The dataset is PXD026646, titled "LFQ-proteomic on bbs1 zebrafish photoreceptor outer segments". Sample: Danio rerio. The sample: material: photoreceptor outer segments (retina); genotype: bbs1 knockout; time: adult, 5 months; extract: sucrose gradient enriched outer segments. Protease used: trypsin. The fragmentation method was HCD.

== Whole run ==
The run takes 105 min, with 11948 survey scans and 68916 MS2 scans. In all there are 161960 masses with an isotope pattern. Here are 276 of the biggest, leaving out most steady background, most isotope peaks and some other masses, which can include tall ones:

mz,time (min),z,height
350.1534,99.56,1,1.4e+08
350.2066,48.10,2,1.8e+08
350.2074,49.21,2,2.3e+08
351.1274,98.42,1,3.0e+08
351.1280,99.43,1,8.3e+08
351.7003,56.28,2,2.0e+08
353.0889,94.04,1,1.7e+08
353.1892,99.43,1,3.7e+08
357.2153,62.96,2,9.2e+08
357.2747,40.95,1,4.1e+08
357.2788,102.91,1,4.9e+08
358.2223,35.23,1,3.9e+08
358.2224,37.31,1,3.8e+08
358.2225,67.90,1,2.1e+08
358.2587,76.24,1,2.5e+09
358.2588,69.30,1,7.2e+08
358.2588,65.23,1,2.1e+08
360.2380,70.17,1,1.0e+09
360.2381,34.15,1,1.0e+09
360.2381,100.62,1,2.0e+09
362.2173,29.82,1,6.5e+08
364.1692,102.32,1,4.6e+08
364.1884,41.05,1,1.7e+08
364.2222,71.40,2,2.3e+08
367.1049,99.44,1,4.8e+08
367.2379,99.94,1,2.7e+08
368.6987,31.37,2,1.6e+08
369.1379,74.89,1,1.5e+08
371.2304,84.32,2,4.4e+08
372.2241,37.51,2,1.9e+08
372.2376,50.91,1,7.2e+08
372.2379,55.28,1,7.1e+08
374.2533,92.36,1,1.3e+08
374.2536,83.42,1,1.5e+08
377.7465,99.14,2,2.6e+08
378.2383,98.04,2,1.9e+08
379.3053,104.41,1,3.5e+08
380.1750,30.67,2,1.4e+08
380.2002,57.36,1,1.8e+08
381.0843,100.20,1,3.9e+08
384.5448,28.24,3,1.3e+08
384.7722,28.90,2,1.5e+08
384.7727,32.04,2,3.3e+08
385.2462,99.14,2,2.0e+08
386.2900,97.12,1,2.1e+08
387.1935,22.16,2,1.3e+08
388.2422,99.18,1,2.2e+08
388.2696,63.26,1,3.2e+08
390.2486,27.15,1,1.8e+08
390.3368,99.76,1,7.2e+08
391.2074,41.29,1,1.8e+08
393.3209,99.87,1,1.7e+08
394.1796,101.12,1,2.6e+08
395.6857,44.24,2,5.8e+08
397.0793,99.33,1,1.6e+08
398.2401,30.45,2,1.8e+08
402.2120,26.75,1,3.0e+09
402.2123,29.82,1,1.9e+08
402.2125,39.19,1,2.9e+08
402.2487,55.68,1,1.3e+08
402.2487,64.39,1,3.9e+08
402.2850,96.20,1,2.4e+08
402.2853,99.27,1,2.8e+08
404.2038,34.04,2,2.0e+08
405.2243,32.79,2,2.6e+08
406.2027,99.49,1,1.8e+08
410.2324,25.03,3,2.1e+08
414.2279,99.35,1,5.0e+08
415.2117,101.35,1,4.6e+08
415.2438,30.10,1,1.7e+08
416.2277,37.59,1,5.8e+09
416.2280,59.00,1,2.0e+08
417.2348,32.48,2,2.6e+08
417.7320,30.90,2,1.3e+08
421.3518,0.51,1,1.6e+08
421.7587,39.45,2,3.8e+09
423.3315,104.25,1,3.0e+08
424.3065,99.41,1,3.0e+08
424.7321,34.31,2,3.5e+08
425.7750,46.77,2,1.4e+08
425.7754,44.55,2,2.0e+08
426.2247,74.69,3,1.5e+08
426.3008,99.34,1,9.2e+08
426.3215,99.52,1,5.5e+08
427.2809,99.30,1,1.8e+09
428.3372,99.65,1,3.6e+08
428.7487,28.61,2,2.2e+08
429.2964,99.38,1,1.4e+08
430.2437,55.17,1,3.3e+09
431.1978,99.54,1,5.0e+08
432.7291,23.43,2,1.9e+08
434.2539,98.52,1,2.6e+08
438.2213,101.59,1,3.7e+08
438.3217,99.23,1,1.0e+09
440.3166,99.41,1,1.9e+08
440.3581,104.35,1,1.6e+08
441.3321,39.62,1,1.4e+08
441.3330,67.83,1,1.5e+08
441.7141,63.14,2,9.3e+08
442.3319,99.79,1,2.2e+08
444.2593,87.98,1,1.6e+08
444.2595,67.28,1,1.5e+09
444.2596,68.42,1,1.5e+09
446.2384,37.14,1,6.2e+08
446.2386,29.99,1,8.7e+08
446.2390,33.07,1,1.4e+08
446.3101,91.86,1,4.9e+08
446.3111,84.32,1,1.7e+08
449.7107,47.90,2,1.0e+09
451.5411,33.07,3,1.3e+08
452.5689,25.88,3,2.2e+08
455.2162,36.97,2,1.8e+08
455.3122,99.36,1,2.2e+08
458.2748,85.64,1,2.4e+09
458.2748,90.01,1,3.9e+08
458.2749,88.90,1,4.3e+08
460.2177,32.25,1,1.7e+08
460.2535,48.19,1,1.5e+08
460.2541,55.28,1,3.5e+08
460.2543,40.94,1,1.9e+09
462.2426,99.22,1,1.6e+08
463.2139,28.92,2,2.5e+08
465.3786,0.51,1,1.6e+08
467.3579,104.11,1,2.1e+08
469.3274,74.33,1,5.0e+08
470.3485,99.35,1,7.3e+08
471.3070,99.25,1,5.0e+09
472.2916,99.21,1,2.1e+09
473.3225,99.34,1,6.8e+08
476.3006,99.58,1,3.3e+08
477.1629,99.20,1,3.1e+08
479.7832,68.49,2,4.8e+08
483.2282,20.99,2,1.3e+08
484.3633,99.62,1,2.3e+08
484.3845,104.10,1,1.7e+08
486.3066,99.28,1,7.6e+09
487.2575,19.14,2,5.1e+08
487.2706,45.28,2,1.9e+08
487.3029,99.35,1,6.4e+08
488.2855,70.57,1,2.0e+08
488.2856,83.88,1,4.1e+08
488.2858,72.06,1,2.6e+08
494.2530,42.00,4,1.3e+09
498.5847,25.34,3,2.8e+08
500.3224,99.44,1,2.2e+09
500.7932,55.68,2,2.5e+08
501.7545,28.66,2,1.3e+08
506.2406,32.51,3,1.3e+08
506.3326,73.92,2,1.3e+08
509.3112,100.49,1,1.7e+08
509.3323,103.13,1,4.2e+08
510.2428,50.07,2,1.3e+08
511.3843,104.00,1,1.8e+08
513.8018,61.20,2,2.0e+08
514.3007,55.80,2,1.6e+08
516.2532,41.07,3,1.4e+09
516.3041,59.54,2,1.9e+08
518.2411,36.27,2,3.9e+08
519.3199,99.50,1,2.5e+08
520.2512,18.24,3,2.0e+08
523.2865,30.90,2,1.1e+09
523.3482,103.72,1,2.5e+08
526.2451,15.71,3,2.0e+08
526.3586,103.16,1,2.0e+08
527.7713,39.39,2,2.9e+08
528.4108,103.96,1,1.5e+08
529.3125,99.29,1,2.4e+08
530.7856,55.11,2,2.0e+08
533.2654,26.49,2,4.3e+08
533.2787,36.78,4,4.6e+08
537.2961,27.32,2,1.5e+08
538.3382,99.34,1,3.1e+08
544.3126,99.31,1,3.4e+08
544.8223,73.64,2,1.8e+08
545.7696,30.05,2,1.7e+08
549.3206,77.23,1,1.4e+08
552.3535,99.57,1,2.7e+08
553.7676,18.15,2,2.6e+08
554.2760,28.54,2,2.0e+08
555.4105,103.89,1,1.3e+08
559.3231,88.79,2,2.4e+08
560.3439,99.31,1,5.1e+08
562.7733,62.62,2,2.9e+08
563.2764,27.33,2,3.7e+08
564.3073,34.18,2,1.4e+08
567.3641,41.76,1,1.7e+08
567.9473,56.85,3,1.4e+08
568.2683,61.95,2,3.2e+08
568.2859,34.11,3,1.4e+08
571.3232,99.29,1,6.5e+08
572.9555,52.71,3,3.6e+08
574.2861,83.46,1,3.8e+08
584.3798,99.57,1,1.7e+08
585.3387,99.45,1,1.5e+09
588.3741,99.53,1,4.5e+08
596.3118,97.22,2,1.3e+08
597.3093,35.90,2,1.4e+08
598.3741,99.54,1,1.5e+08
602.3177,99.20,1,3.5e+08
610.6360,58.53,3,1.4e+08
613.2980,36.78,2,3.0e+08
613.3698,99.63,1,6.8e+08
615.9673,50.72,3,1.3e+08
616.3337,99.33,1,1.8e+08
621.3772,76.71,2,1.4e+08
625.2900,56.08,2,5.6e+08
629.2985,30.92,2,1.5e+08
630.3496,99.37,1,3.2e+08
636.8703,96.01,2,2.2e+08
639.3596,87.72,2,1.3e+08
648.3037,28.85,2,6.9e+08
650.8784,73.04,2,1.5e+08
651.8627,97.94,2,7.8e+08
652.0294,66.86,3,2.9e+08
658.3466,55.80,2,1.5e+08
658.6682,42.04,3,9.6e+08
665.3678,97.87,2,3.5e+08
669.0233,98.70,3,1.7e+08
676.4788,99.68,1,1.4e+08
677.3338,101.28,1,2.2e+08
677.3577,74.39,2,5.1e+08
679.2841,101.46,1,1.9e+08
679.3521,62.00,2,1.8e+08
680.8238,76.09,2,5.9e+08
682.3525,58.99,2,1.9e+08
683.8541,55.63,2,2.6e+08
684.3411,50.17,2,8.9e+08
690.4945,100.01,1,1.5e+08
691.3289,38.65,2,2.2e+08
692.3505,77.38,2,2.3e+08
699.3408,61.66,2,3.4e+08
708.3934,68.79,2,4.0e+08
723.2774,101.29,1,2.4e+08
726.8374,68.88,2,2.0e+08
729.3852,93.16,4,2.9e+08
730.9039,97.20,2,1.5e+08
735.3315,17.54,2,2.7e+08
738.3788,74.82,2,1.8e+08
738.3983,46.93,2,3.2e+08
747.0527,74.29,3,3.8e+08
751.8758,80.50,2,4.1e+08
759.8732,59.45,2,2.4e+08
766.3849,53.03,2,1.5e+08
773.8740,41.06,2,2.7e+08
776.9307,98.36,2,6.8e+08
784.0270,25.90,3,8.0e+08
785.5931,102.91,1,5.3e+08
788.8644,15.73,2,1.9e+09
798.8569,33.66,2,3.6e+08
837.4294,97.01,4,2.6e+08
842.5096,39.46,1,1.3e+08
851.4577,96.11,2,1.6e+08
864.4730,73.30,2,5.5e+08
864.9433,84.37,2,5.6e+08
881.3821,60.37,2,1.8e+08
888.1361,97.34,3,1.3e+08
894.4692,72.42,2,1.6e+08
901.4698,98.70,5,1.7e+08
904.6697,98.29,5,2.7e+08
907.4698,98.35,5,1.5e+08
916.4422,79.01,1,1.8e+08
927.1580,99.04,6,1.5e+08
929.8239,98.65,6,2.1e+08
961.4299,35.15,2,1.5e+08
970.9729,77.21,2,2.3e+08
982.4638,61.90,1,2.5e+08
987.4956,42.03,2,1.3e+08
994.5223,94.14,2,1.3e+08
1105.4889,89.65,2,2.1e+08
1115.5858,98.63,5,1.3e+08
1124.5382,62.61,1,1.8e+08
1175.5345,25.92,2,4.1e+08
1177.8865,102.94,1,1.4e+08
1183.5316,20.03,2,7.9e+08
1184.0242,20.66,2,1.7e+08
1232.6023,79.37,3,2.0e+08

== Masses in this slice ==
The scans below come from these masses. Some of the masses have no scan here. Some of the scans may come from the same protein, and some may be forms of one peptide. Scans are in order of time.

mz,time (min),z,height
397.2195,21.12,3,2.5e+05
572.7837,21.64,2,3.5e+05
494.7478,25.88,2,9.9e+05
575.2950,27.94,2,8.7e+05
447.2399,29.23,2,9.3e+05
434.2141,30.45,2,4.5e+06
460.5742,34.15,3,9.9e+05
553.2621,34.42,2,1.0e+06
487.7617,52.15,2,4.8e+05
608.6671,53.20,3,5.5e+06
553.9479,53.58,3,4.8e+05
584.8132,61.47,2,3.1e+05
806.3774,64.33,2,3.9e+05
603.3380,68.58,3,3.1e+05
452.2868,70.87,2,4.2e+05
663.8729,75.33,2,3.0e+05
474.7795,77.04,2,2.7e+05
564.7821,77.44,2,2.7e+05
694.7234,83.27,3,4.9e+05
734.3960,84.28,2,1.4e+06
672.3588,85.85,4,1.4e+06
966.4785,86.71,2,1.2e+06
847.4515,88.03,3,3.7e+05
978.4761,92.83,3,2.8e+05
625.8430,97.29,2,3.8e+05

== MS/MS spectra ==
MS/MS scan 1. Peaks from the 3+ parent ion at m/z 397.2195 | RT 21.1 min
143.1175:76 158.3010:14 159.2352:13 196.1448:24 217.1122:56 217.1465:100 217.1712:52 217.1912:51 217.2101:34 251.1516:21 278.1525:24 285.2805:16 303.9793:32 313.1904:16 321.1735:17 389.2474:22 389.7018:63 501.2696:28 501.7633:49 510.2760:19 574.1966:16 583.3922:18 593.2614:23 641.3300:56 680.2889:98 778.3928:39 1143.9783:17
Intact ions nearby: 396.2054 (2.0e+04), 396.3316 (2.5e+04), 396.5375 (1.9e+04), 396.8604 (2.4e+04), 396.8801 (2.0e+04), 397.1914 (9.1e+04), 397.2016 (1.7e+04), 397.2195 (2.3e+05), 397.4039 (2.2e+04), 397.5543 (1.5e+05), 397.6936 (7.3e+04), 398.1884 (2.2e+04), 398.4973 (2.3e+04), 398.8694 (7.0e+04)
Identified fragments: 389.2474 is y3 +TLR, 641.3300 is y5 +HD, 321.1735 is y5(2+), 778.3928 is y6 +H, 389.7018 is y6(2+), 510.2760 is y8(2+) +QI, 501.2696 is y8-H2O(2+), 501.7633 is y8-NH3(2+), 143.1175 is a2
Likeliest peptide: AVQIHHDTLR
Confidence: fairly high, 90%
Next best: -

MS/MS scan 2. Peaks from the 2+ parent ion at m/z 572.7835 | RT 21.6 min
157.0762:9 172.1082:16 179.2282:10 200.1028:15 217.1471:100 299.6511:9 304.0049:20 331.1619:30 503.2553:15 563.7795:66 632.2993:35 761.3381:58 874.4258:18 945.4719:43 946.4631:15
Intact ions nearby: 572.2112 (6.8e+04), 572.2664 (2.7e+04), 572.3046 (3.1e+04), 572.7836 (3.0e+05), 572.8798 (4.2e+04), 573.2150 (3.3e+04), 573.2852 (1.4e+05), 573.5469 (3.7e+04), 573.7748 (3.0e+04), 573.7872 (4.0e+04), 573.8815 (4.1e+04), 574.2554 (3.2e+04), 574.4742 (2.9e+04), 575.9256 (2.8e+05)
Identified fragments: 503.2553 is y4, 632.2993 is y5 +E, 761.3381 is y6 +E, 874.4258 is y7 +L, 945.4719 is y8 +A, 200.1028 is b2 +QA, 172.1082 is a2, 563.7795 is precursor-H2O(2+)
Likeliest peptide: QAALEEEQAR
Confidence: high, 99%
Next best: -

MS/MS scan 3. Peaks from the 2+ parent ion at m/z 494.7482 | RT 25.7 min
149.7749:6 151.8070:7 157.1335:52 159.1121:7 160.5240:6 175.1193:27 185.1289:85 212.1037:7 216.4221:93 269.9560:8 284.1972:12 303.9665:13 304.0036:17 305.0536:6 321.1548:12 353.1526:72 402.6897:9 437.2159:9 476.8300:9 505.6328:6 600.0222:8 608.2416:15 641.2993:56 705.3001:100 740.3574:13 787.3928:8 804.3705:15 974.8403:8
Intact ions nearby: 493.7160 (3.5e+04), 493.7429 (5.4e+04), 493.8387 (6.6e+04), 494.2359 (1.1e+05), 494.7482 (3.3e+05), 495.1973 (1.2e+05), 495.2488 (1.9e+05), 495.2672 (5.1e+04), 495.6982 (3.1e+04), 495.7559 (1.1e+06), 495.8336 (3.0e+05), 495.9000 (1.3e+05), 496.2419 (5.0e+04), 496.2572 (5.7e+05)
Identified fragments: 175.1193 is y1 +R, 608.2416 is y5, 705.3001 is y6 +P, 353.1526 is y6(2+), 804.3705 is y7 +V, 402.6897 is y7(2+), 185.1289 is b2 +AI, 284.1972 is b3 +V, 641.2993 is y6-CH4SO, 321.1548 is y6-CH4SO(2+), 157.1335 is a2, 212.1037 is int PN
Likeliest peptide: AIVPNDM(+15.99)GR
Confidence: high, 98%
Next best: -

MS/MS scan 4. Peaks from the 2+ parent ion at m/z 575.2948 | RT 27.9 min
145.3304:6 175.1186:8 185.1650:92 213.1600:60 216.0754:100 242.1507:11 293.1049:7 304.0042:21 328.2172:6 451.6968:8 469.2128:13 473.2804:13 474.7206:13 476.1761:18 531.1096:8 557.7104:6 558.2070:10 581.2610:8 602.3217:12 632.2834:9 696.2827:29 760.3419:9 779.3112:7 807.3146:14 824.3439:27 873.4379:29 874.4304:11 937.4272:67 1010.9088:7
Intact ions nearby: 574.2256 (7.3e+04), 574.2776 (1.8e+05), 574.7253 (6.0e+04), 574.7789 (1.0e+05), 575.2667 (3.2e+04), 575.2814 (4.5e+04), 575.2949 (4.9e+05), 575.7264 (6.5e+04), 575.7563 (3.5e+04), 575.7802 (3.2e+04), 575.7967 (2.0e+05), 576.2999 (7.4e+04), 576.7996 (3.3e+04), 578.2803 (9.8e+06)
Identified fragments: 581.2610 is y5, 696.2827 is y6 +D, 824.3439 is y7 +Q, 937.4272 is y8 +I, 469.2128 is y8(2+), 213.1600 is b2 +VI, 632.2834 is y6-CH4SO, 760.3419 is y7-CH4SO, 807.3146 is y7-NH3, 185.1650 is a2, 242.1507 is int IQ
Likeliest peptide: VIIQDM(+15.99)ETGK
Confidence: fairly high, 90%
Next best: -

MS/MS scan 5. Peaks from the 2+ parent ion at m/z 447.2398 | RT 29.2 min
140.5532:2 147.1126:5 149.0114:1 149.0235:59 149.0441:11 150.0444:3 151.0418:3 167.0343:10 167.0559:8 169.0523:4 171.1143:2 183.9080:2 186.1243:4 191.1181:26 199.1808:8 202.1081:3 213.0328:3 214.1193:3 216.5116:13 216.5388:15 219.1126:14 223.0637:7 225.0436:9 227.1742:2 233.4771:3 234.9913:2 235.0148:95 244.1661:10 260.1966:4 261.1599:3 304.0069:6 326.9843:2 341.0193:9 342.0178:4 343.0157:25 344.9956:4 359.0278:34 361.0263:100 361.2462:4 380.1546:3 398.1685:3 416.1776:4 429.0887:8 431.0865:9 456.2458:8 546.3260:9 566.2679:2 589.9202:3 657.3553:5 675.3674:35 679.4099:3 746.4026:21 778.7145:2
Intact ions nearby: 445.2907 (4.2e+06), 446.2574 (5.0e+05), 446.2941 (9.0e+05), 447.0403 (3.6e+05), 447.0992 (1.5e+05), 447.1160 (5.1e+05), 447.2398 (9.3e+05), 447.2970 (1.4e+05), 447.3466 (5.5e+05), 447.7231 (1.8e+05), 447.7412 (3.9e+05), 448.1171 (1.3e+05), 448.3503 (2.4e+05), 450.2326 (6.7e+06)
Identified fragments: 147.1126 is y1 +K, 260.1966 is y2 +L, 361.2462 is y3 +T, 546.3260 is y5 +AN, 675.3674 is y6 +E, 746.4026 is y7 +A, 219.1126 is b2 +FA, 657.3553 is y6-H2O, 191.1181 is a2
Likeliest peptide: FAEANTLK
Confidence: high, 99%
Next best: -

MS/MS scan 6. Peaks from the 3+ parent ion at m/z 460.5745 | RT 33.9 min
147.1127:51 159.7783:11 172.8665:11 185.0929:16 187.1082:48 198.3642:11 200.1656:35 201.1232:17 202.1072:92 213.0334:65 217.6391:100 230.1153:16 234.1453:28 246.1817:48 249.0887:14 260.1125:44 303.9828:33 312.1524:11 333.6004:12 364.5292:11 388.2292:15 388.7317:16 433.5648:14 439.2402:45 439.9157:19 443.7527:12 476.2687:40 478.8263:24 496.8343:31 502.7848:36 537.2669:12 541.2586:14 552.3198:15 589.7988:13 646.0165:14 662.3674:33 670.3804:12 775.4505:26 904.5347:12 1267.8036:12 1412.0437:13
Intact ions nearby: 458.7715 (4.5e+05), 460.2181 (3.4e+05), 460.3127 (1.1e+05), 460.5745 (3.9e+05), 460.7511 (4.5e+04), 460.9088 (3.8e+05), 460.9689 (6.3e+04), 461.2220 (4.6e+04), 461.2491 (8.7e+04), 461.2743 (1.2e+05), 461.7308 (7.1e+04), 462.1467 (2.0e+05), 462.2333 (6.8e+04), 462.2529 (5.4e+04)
Identified fragments: -
Likeliest peptide: no reliable match

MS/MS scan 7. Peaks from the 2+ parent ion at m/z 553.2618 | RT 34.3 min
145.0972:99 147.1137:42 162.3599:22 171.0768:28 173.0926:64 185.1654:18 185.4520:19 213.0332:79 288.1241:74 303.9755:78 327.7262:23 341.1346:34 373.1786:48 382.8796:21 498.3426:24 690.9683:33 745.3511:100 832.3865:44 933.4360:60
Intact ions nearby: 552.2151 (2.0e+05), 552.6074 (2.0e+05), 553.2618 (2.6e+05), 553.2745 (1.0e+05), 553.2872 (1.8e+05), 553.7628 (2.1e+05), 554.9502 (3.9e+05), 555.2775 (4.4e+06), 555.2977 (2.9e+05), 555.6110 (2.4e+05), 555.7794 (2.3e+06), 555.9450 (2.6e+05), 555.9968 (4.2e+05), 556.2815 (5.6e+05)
Identified fragments: 147.1137 is y1 +K, 745.3511 is y6, 373.1786 is y6(2+), 832.3865 is y7 +S, 933.4360 is y8 +T, 173.0926 is b2 +TA, 145.0972 is a2
Likeliest peptide: TATSPWDAEK
Confidence: fairly high, 90%
Next best: -

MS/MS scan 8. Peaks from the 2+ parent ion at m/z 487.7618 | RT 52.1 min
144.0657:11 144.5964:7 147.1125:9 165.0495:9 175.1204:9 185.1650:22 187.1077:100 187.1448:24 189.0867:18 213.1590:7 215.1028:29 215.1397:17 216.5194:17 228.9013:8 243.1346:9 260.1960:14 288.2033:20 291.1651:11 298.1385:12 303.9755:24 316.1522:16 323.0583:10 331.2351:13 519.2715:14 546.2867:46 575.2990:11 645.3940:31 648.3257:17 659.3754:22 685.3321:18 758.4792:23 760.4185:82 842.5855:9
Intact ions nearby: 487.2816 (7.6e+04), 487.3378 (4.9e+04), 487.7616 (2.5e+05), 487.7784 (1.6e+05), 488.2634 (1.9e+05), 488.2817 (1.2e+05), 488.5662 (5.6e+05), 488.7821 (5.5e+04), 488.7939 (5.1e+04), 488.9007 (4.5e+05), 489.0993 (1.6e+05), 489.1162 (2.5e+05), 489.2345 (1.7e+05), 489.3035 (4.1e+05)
Identified fragments: 175.1204 is y1 +R, 288.2033 is y2 +L, 546.2867 is y4 +EE, 659.3754 is y5 +I, 760.4185 is y6 +T, 215.1028 is b2 +DV, 316.1522 is b3 +T, 298.1385 is b3-H2O, 187.1077 is a2, 187.1448 is int TI-CO, 215.1397 is int TI, 243.1346 is int IE
Likeliest peptide: DVTIEELR
Confidence: high, 99%
Next best: -

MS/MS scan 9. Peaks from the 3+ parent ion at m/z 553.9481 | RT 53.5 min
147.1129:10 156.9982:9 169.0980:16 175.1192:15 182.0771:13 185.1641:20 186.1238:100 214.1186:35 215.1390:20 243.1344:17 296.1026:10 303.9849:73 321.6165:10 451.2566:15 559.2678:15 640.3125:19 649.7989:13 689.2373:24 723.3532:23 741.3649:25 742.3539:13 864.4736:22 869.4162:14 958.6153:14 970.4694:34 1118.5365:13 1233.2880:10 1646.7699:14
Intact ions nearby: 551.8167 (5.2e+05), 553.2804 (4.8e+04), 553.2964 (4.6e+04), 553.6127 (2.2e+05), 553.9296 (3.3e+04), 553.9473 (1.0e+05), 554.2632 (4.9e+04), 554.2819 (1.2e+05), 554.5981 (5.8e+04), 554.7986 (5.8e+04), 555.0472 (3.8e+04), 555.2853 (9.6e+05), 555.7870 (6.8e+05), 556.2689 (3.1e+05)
Identified fragments: 175.1192 is y1 +R, 640.3125 is y5, 741.3649 is y6 +T, 869.4162 is y7 +Q, 970.4694 is y8 +T, 559.2678 is y9(2+) +F, 723.3532 is y12(2+) +INT, 214.1186 is b2 +NV, 186.1238 is a2
Likeliest peptide: NVINTFTQTAQHER isolated at M+1
Confidence: high, 99%
Next best: -

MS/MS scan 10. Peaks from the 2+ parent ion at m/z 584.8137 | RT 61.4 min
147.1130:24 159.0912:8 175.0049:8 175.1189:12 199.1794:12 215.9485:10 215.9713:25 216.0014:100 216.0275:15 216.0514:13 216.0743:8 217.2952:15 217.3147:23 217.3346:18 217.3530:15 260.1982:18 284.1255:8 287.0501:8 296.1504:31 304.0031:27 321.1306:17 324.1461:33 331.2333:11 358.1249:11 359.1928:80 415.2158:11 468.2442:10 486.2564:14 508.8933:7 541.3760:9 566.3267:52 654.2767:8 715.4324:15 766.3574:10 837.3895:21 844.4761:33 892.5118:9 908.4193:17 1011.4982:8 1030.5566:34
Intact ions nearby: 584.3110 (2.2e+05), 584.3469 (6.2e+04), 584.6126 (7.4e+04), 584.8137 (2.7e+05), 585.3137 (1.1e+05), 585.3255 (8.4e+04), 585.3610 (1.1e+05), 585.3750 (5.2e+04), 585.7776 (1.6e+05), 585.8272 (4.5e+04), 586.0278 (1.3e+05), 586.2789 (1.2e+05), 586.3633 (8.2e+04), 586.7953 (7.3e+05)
Identified fragments: 147.1130 is y1 +K, 260.1982 is y2 +L, 331.2333 is y3 +A, 715.4324 is y7, 844.4761 is y8 +E, 1030.5566 is y9 +W, 324.1461 is b2 +HW, 766.3574 is b6, 837.3895 is b7 +A, 908.4193 is b8 +A, 296.1504 is a2, 159.0912 is imm. W
Likeliest peptide: HWEAELAALK isolated at M+1
Confidence: high, 99%
Next best: -

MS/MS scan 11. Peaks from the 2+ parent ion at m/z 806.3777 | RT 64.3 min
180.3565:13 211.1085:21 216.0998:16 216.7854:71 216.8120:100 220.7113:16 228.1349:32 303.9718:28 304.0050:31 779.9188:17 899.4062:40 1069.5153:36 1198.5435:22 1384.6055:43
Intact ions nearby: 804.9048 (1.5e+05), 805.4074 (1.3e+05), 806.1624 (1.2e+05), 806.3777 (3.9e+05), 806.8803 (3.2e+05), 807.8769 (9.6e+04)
Identified fragments: 899.4062 is y7, 1069.5153 is y9 +GL, 1198.5435 is y10 +E, 1384.6055 is y12 +DA, 228.1349 is b2 +VQ, 211.1085 is b2-NH3
Likeliest peptide: VQDAEGLYC(+57.02)SGWVK
Confidence: fairly high, 90%
Next best: -

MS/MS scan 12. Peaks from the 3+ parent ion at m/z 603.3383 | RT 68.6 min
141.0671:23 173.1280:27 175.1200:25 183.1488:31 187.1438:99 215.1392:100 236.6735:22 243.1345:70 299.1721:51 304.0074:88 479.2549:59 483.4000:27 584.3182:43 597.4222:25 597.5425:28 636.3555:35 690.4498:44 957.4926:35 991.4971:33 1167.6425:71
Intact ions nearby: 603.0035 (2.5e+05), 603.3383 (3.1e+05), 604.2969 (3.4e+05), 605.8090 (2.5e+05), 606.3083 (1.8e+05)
Identified fragments: 636.3555 is y6, 957.4926 is y9 +PHS, 479.2549 is y9(2+), 1167.6425 is y11 +PL, 584.3182 is y11(2+), 243.1345 is b2 +LE, 215.1392 is a2, 299.1721 is int LNA
Likeliest peptide: LELNAVPLPHSSTSITK isolated at M+1
Confidence: fairly high, 90%
Next best: -

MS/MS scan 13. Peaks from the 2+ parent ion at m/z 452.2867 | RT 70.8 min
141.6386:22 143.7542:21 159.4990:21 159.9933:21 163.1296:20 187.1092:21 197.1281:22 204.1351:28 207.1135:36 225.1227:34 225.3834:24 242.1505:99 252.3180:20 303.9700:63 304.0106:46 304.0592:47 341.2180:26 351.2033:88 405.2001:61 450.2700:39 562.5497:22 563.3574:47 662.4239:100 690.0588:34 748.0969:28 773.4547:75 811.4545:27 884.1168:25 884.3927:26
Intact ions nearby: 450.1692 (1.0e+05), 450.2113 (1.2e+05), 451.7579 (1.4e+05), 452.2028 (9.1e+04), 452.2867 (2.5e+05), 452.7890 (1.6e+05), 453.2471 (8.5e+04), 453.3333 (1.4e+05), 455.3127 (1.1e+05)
Identified fragments: 563.3574 is y5, 341.2180 is b4, 773.4547 is y8-NH3
Likeliest peptide: IGGLGFLVK
Confidence: low, 40%
Next best: -

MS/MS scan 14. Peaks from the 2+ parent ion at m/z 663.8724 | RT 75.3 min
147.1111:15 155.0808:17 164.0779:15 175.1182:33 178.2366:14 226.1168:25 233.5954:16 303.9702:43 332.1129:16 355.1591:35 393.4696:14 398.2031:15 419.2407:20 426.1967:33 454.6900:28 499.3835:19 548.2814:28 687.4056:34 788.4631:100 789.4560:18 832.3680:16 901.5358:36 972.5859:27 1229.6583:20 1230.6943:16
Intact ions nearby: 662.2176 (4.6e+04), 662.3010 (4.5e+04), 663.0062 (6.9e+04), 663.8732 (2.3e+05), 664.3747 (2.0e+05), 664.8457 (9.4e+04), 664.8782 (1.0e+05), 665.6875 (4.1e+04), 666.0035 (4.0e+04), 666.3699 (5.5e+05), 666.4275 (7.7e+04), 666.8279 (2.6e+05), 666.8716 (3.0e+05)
Identified fragments: 175.1182 is y1 +R, 687.4056 is y6, 788.4631 is y7 +T, 901.5358 is y8 +I, 972.5859 is y9 +A, 155.0808 is b2 +PG, 226.1168 is b3 +A, 355.1591 is b4 +E, 426.1967 is b5 +A, 398.2031 is a5
Likeliest peptide: PGAEAITGLLQTR
Confidence: high, 99%
Next best: -

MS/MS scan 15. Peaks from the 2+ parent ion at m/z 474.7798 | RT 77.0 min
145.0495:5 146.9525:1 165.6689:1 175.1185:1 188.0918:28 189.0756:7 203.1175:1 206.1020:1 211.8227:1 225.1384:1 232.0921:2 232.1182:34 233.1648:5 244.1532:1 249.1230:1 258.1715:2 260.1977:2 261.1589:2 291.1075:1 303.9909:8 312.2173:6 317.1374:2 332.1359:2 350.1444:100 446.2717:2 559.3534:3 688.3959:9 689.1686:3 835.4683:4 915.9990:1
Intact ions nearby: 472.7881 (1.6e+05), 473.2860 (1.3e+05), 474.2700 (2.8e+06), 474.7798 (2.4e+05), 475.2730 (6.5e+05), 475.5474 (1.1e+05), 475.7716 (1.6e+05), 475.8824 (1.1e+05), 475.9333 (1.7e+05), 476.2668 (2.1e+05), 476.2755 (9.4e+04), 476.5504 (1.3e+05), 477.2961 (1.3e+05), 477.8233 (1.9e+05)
Identified fragments: 175.1185 is y1 +R, 446.2717 is y4 +SAL, 559.3534 is y5 +L, 688.3959 is y6 +E, 835.4683 is y7 +F, 261.1589 is b2 +IF, 233.1648 is a2
Likeliest peptide: IFELSALR
Confidence: fairly high, 90%
Next best: -

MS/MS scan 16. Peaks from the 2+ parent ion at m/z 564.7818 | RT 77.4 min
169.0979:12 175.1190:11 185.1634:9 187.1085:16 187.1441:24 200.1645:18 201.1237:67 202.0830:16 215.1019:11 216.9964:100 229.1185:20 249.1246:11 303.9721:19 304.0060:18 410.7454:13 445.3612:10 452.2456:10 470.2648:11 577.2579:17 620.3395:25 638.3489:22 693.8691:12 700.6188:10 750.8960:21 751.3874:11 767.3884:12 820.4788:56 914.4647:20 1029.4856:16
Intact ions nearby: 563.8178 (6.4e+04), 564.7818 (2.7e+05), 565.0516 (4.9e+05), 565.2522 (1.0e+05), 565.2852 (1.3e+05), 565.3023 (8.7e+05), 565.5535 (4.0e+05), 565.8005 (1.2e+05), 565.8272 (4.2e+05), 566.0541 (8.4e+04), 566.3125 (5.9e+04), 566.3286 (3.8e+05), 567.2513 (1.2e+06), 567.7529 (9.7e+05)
Identified fragments: 452.2456 is y4, 638.3489 is y6 +SV, 767.3884 is y7 +E, 914.4647 is y8 +F, 1029.4856 is y9 +D, 215.1019 is b2 +VD, 620.3395 is y6-H2O, 187.1085 is a2
Likeliest peptide: VDFESVFGTK
Confidence: high, 99%
Next best: -

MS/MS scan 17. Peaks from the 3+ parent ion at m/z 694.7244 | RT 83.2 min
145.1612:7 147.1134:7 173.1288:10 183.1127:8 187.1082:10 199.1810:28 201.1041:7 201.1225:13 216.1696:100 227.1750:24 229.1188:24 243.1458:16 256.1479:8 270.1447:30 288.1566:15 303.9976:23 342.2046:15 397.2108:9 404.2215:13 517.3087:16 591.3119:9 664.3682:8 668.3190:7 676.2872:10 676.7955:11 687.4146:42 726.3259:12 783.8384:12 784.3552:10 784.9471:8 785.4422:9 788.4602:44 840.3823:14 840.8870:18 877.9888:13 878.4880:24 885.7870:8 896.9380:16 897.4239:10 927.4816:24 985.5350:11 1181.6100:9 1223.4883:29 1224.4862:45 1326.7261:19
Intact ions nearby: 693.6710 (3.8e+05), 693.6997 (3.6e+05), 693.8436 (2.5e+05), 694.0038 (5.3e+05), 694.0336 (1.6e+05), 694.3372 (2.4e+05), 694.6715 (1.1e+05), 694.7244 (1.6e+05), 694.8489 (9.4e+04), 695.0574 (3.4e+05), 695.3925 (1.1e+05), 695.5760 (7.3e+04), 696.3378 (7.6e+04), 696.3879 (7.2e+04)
Compared with scan 14, the neutral mass is about 755.42 Da heavier. The peaks in common include that scan's y6 and y7. Moved by the same mass: that scan's b5 to 1181.6100 (b12 here).
Identified fragments: 404.2215 is y3 +QTR, 517.3087 is y4 +L, 687.4146 is y6 +GL, 788.4602 is y7 +T, 1326.7261 is y13, 784.9471 is y15(2+) +NK, 877.9888 is y17(2+) +SV, 229.1188 is b2 +LD, 1181.6100 is b12, 591.3119 is b12(2+), 397.2108 is b4-H2O, 201.1225 is a2, 785.4422 is y15(2+) isotope, 878.4880 is y17(2+) isotope
Likeliest peptide: LDVSVNKPGAEAITGLLQTR
Confidence: fairly high, 90%
Next best: -

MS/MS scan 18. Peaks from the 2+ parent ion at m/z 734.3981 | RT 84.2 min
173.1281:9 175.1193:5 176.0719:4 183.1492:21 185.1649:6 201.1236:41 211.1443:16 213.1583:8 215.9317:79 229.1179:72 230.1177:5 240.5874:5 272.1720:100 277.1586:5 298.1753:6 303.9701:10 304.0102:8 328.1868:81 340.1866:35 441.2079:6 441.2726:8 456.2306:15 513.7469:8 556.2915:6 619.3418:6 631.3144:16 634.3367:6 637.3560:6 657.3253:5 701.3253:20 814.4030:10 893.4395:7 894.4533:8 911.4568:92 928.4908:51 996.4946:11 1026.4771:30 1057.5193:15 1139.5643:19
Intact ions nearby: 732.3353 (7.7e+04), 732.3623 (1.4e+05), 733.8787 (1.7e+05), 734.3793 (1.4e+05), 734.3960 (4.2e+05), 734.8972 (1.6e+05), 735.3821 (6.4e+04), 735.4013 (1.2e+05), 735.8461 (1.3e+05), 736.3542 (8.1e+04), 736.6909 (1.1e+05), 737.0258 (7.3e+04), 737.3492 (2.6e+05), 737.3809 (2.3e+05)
Identified fragments: 175.1193 is y1 +R, 272.1720 is y2 +P, 631.3144 is y5 +PFD, 928.4908 is y8 +PTV, 634.3367 is y11(2+) +PIE, 201.1236 is b2 +SL, 298.1753 is b3 +P, 637.3560 is b6 +IEP, 814.4030 is y7-NH3, 911.4568 is y8-NH3, 456.2306 is y8-NH3(2+), 619.3418 is b6-H2O, 173.1281 is a2, 183.1492 is int LP-CO, 211.1443 is int LP, 340.1866 is int PIE, 657.3253 is int PTVPFD
Likeliest peptide: SLPIEPTVPFDPR
Confidence: high, 99%
Next best: -

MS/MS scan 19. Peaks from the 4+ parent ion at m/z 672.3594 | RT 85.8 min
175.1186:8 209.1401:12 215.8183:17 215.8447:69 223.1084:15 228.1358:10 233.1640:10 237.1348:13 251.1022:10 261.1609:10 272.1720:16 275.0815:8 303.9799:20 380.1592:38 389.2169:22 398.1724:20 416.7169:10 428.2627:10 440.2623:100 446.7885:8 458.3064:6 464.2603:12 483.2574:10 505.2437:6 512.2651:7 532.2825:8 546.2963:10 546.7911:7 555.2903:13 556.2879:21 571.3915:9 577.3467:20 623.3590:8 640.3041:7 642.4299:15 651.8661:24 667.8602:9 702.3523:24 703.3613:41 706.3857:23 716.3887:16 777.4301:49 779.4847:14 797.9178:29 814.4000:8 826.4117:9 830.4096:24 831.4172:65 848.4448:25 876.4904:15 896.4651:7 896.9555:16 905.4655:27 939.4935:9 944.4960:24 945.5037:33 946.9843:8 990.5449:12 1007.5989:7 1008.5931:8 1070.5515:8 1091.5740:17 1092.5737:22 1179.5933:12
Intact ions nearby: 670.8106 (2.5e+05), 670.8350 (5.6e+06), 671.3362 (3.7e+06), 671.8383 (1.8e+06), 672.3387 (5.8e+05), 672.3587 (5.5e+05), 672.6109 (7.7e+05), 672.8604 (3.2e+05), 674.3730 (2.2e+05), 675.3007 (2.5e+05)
Identified fragments: 175.1186 is y1 +R, 458.3064 is y4 +ILG, 571.3915 is y5 +L, 642.4299 is y6 +A, 779.4847 is y7 +H, 446.7885 is y8(2+) +I, 1007.5989 is y9 +D, 623.3590 is y11(2+) +TH, 651.8661 is y12(2+) +G, 716.3887 is y13(2+) +E, 797.9178 is y14(2+) +Y, 532.2825 is y14(3+), 848.4448 is y15(2+) +T, 905.4655 is y16(2+) +N, 237.1348 is b2 +HV, 464.2603 is b4 +LN, 577.3467 is b5 +L, 706.3857 is b6 +E, 777.4301 is b7 +A, 389.2169 is b7(2+), 876.4904 is b8 +V, 990.5449 is b9 +N, 1091.5740 is b10 +T, 546.2963 is b10(2+), 896.4651 is y16-H2O(2+), 896.9555 is y16-NH3(2+), 209.1401 is a2, 667.8602 is precursor-NH3(4+), 1092.5737 is b10 isotope
Likeliest peptide: HVLNLEAVNTYEGTHDIHALILGR isolated at M+1
Confidence: high, 99%
Next best: -

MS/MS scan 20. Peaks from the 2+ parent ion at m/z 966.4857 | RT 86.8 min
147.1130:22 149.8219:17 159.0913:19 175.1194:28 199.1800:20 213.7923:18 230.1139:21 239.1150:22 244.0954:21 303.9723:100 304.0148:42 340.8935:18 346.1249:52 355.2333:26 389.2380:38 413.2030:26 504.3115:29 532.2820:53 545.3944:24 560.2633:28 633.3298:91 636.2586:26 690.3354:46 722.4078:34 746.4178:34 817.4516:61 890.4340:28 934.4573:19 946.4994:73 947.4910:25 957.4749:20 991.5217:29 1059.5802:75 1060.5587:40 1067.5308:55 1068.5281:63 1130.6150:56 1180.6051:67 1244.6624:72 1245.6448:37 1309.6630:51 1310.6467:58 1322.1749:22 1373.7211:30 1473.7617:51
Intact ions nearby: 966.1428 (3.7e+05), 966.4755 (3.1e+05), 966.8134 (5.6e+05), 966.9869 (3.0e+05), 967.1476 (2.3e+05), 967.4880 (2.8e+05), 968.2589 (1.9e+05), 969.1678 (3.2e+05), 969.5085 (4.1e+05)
Identified fragments: 175.1194 is y1 +R, 532.2820 is y5, 633.3298 is y6 +T, 746.4178 is y7 +L, 817.4516 is y8 +A, 946.4994 is y9 +E, 1059.5802 is y10 +L, 1130.6150 is y11 +A, 1244.6624 is y12 +N, 1473.7617 is y14 +TQ, 346.1249 is b3 +ETD, 560.2633 is b5 +IT, 957.4749 is precursor-H2O(2+)
Likeliest peptide: ETDITQNALEALTGSNVR
Confidence: high, 99%
Next best: -

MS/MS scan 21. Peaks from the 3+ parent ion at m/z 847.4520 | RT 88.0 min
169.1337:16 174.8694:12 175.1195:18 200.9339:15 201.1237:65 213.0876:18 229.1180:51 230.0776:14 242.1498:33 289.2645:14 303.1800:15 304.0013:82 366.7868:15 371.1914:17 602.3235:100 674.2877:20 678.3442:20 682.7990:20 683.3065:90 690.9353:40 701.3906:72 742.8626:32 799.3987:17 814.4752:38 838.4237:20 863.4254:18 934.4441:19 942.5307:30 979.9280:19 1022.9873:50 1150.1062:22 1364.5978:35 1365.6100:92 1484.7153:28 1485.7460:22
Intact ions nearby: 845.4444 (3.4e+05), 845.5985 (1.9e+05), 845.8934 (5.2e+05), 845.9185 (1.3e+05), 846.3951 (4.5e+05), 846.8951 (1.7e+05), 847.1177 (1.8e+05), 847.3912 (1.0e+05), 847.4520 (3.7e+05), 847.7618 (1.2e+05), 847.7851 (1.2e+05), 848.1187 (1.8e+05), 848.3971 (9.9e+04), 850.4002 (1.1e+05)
Identified fragments: 175.1195 is y1 +R, 303.1800 is y2 +Q, 602.3235 is y5 +GLE, 701.3906 is y6 +V, 814.4752 is y7 +L, 942.5307 is y8 +Q, 242.1498 is b2 +LQ, 371.1914 is b3 +E, 678.3442 is b11(2+), 1484.7153 is b12 +E, 742.8626 is b12(2+), 799.3987 is b13(2+) +L, 863.4254 is b14(2+) +Q
Likeliest peptide: LQETELRNEELELQLVGLEQR isolated at M+1
Confidence: high, 99%
Next best: -

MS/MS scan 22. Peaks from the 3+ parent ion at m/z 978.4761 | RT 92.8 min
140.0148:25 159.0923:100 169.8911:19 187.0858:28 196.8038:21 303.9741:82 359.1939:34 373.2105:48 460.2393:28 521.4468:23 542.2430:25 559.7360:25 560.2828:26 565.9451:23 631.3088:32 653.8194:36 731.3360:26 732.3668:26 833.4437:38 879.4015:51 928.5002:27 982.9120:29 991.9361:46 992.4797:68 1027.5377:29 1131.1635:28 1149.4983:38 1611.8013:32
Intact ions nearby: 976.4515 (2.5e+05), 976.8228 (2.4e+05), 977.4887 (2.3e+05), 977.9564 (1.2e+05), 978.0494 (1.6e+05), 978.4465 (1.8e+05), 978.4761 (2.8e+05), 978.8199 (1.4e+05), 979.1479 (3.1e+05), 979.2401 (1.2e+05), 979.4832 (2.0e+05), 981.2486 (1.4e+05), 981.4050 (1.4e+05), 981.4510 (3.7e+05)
Identified fragments: -
Likeliest peptide: no reliable match

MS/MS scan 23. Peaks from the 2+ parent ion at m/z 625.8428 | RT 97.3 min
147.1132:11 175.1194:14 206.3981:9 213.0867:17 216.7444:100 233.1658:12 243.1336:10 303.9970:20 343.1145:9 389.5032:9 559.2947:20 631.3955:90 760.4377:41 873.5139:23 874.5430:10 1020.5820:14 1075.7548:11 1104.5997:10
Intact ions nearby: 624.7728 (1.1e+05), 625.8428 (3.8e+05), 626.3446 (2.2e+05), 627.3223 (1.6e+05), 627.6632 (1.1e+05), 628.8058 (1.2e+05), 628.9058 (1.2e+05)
Identified fragments: 175.1194 is y1 +R, 631.3955 is y5, 760.4377 is y6 +E, 873.5139 is y7 +L, 1020.5820 is y8 +F, 1104.5997 is y9-NH3, 213.0867 is b2-H2O, 243.1336 is int LE
Likeliest peptide: ETFLEPFVLR
Confidence: high, 99%
Next best: -

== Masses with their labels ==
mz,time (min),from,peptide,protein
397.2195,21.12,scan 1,AVQIHHDTLR,ago3
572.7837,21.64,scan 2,QAALEEEQAR,picalmb
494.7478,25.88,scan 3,AIVPNDM(+15.99)GR,fdxr
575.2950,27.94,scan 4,VIIQDM(+15.99)ETGK,fdxr
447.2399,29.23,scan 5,FAEANTLK,erlin1
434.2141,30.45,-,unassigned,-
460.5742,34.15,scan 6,unassigned,-
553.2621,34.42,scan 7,TATSPWDAEK,gcdhb
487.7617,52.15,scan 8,DVTIEELR,fdxr
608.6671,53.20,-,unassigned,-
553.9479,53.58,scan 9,NVINTFTQTAQHER isolated at M+1,fdxr
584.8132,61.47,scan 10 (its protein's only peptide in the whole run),HWEAELAALK isolated at M+1,homer1 (rests on one peptide)
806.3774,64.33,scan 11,VQDAEGLYC(+57.02)SGWVK,fdxr
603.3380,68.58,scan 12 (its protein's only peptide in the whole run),LELNAVPLPHSSTSITK isolated at M+1,homer1 (rests on one peptide)
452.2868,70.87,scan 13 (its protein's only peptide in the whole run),IGGLGFLVK (only a guess),"nos1, if the peptide is right (rests on one peptide)"
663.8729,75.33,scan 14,PGAEAITGLLQTR,fdxr
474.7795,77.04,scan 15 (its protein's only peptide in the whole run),IFELSALR,homer1 (rests on one peptide)
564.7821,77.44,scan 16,VDFESVFGTK,picalmb
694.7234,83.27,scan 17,LDVSVNKPGAEAITGLLQTR,fdxr
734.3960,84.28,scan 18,SLPIEPTVPFDPR,fdxr
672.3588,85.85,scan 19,HVLNLEAVNTYEGTHDIHALILGR isolated at M+1,gcdhb
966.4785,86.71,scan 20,ETDITQNALEALTGSNVR,fdxr
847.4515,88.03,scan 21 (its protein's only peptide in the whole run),LQETELRNEELELQLVGLEQR isolated at M+1,homer1 (rests on one peptide)
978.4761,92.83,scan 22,unassigned,-
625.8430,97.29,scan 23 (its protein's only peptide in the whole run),ETFLEPFVLR,ptprga (rests on one peptide)

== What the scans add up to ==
- Scans 2 and 16: 2 peptides of Phosphatidylinositol-binding clathrin assembly protein (picalmb, A0A8M6Z9M1). These scans cover residues 329-338 and 546-555 of its 730 residues.
- Scans 3, 4, 8, 9, 11, 14, 17, 18 and 20: 9 peptides of NADPH:adrenodoxin oxidoreductase, mitochondrial (fdxr, E7FB58). These scans cover residues 92-105, 117-124, 205-222, 358-370, 372-394 and 414-443 of its 486 residues.
- Scans 7 and 19: 2 peptides of Glutaryl-CoA dehydrogenase b isoform X1 (gcdhb, A0AC58IPB9). These scans cover residues 27-36 and 405-428 of its 440 residues.
- Scans 10, 12, 15 and 21: 4 peptides of Homer protein homolog 1 isoform X1 (homer1, A0AC58IBU4). These scans cover residues 183-209, 309-329 and 355-362 of its 374 residues.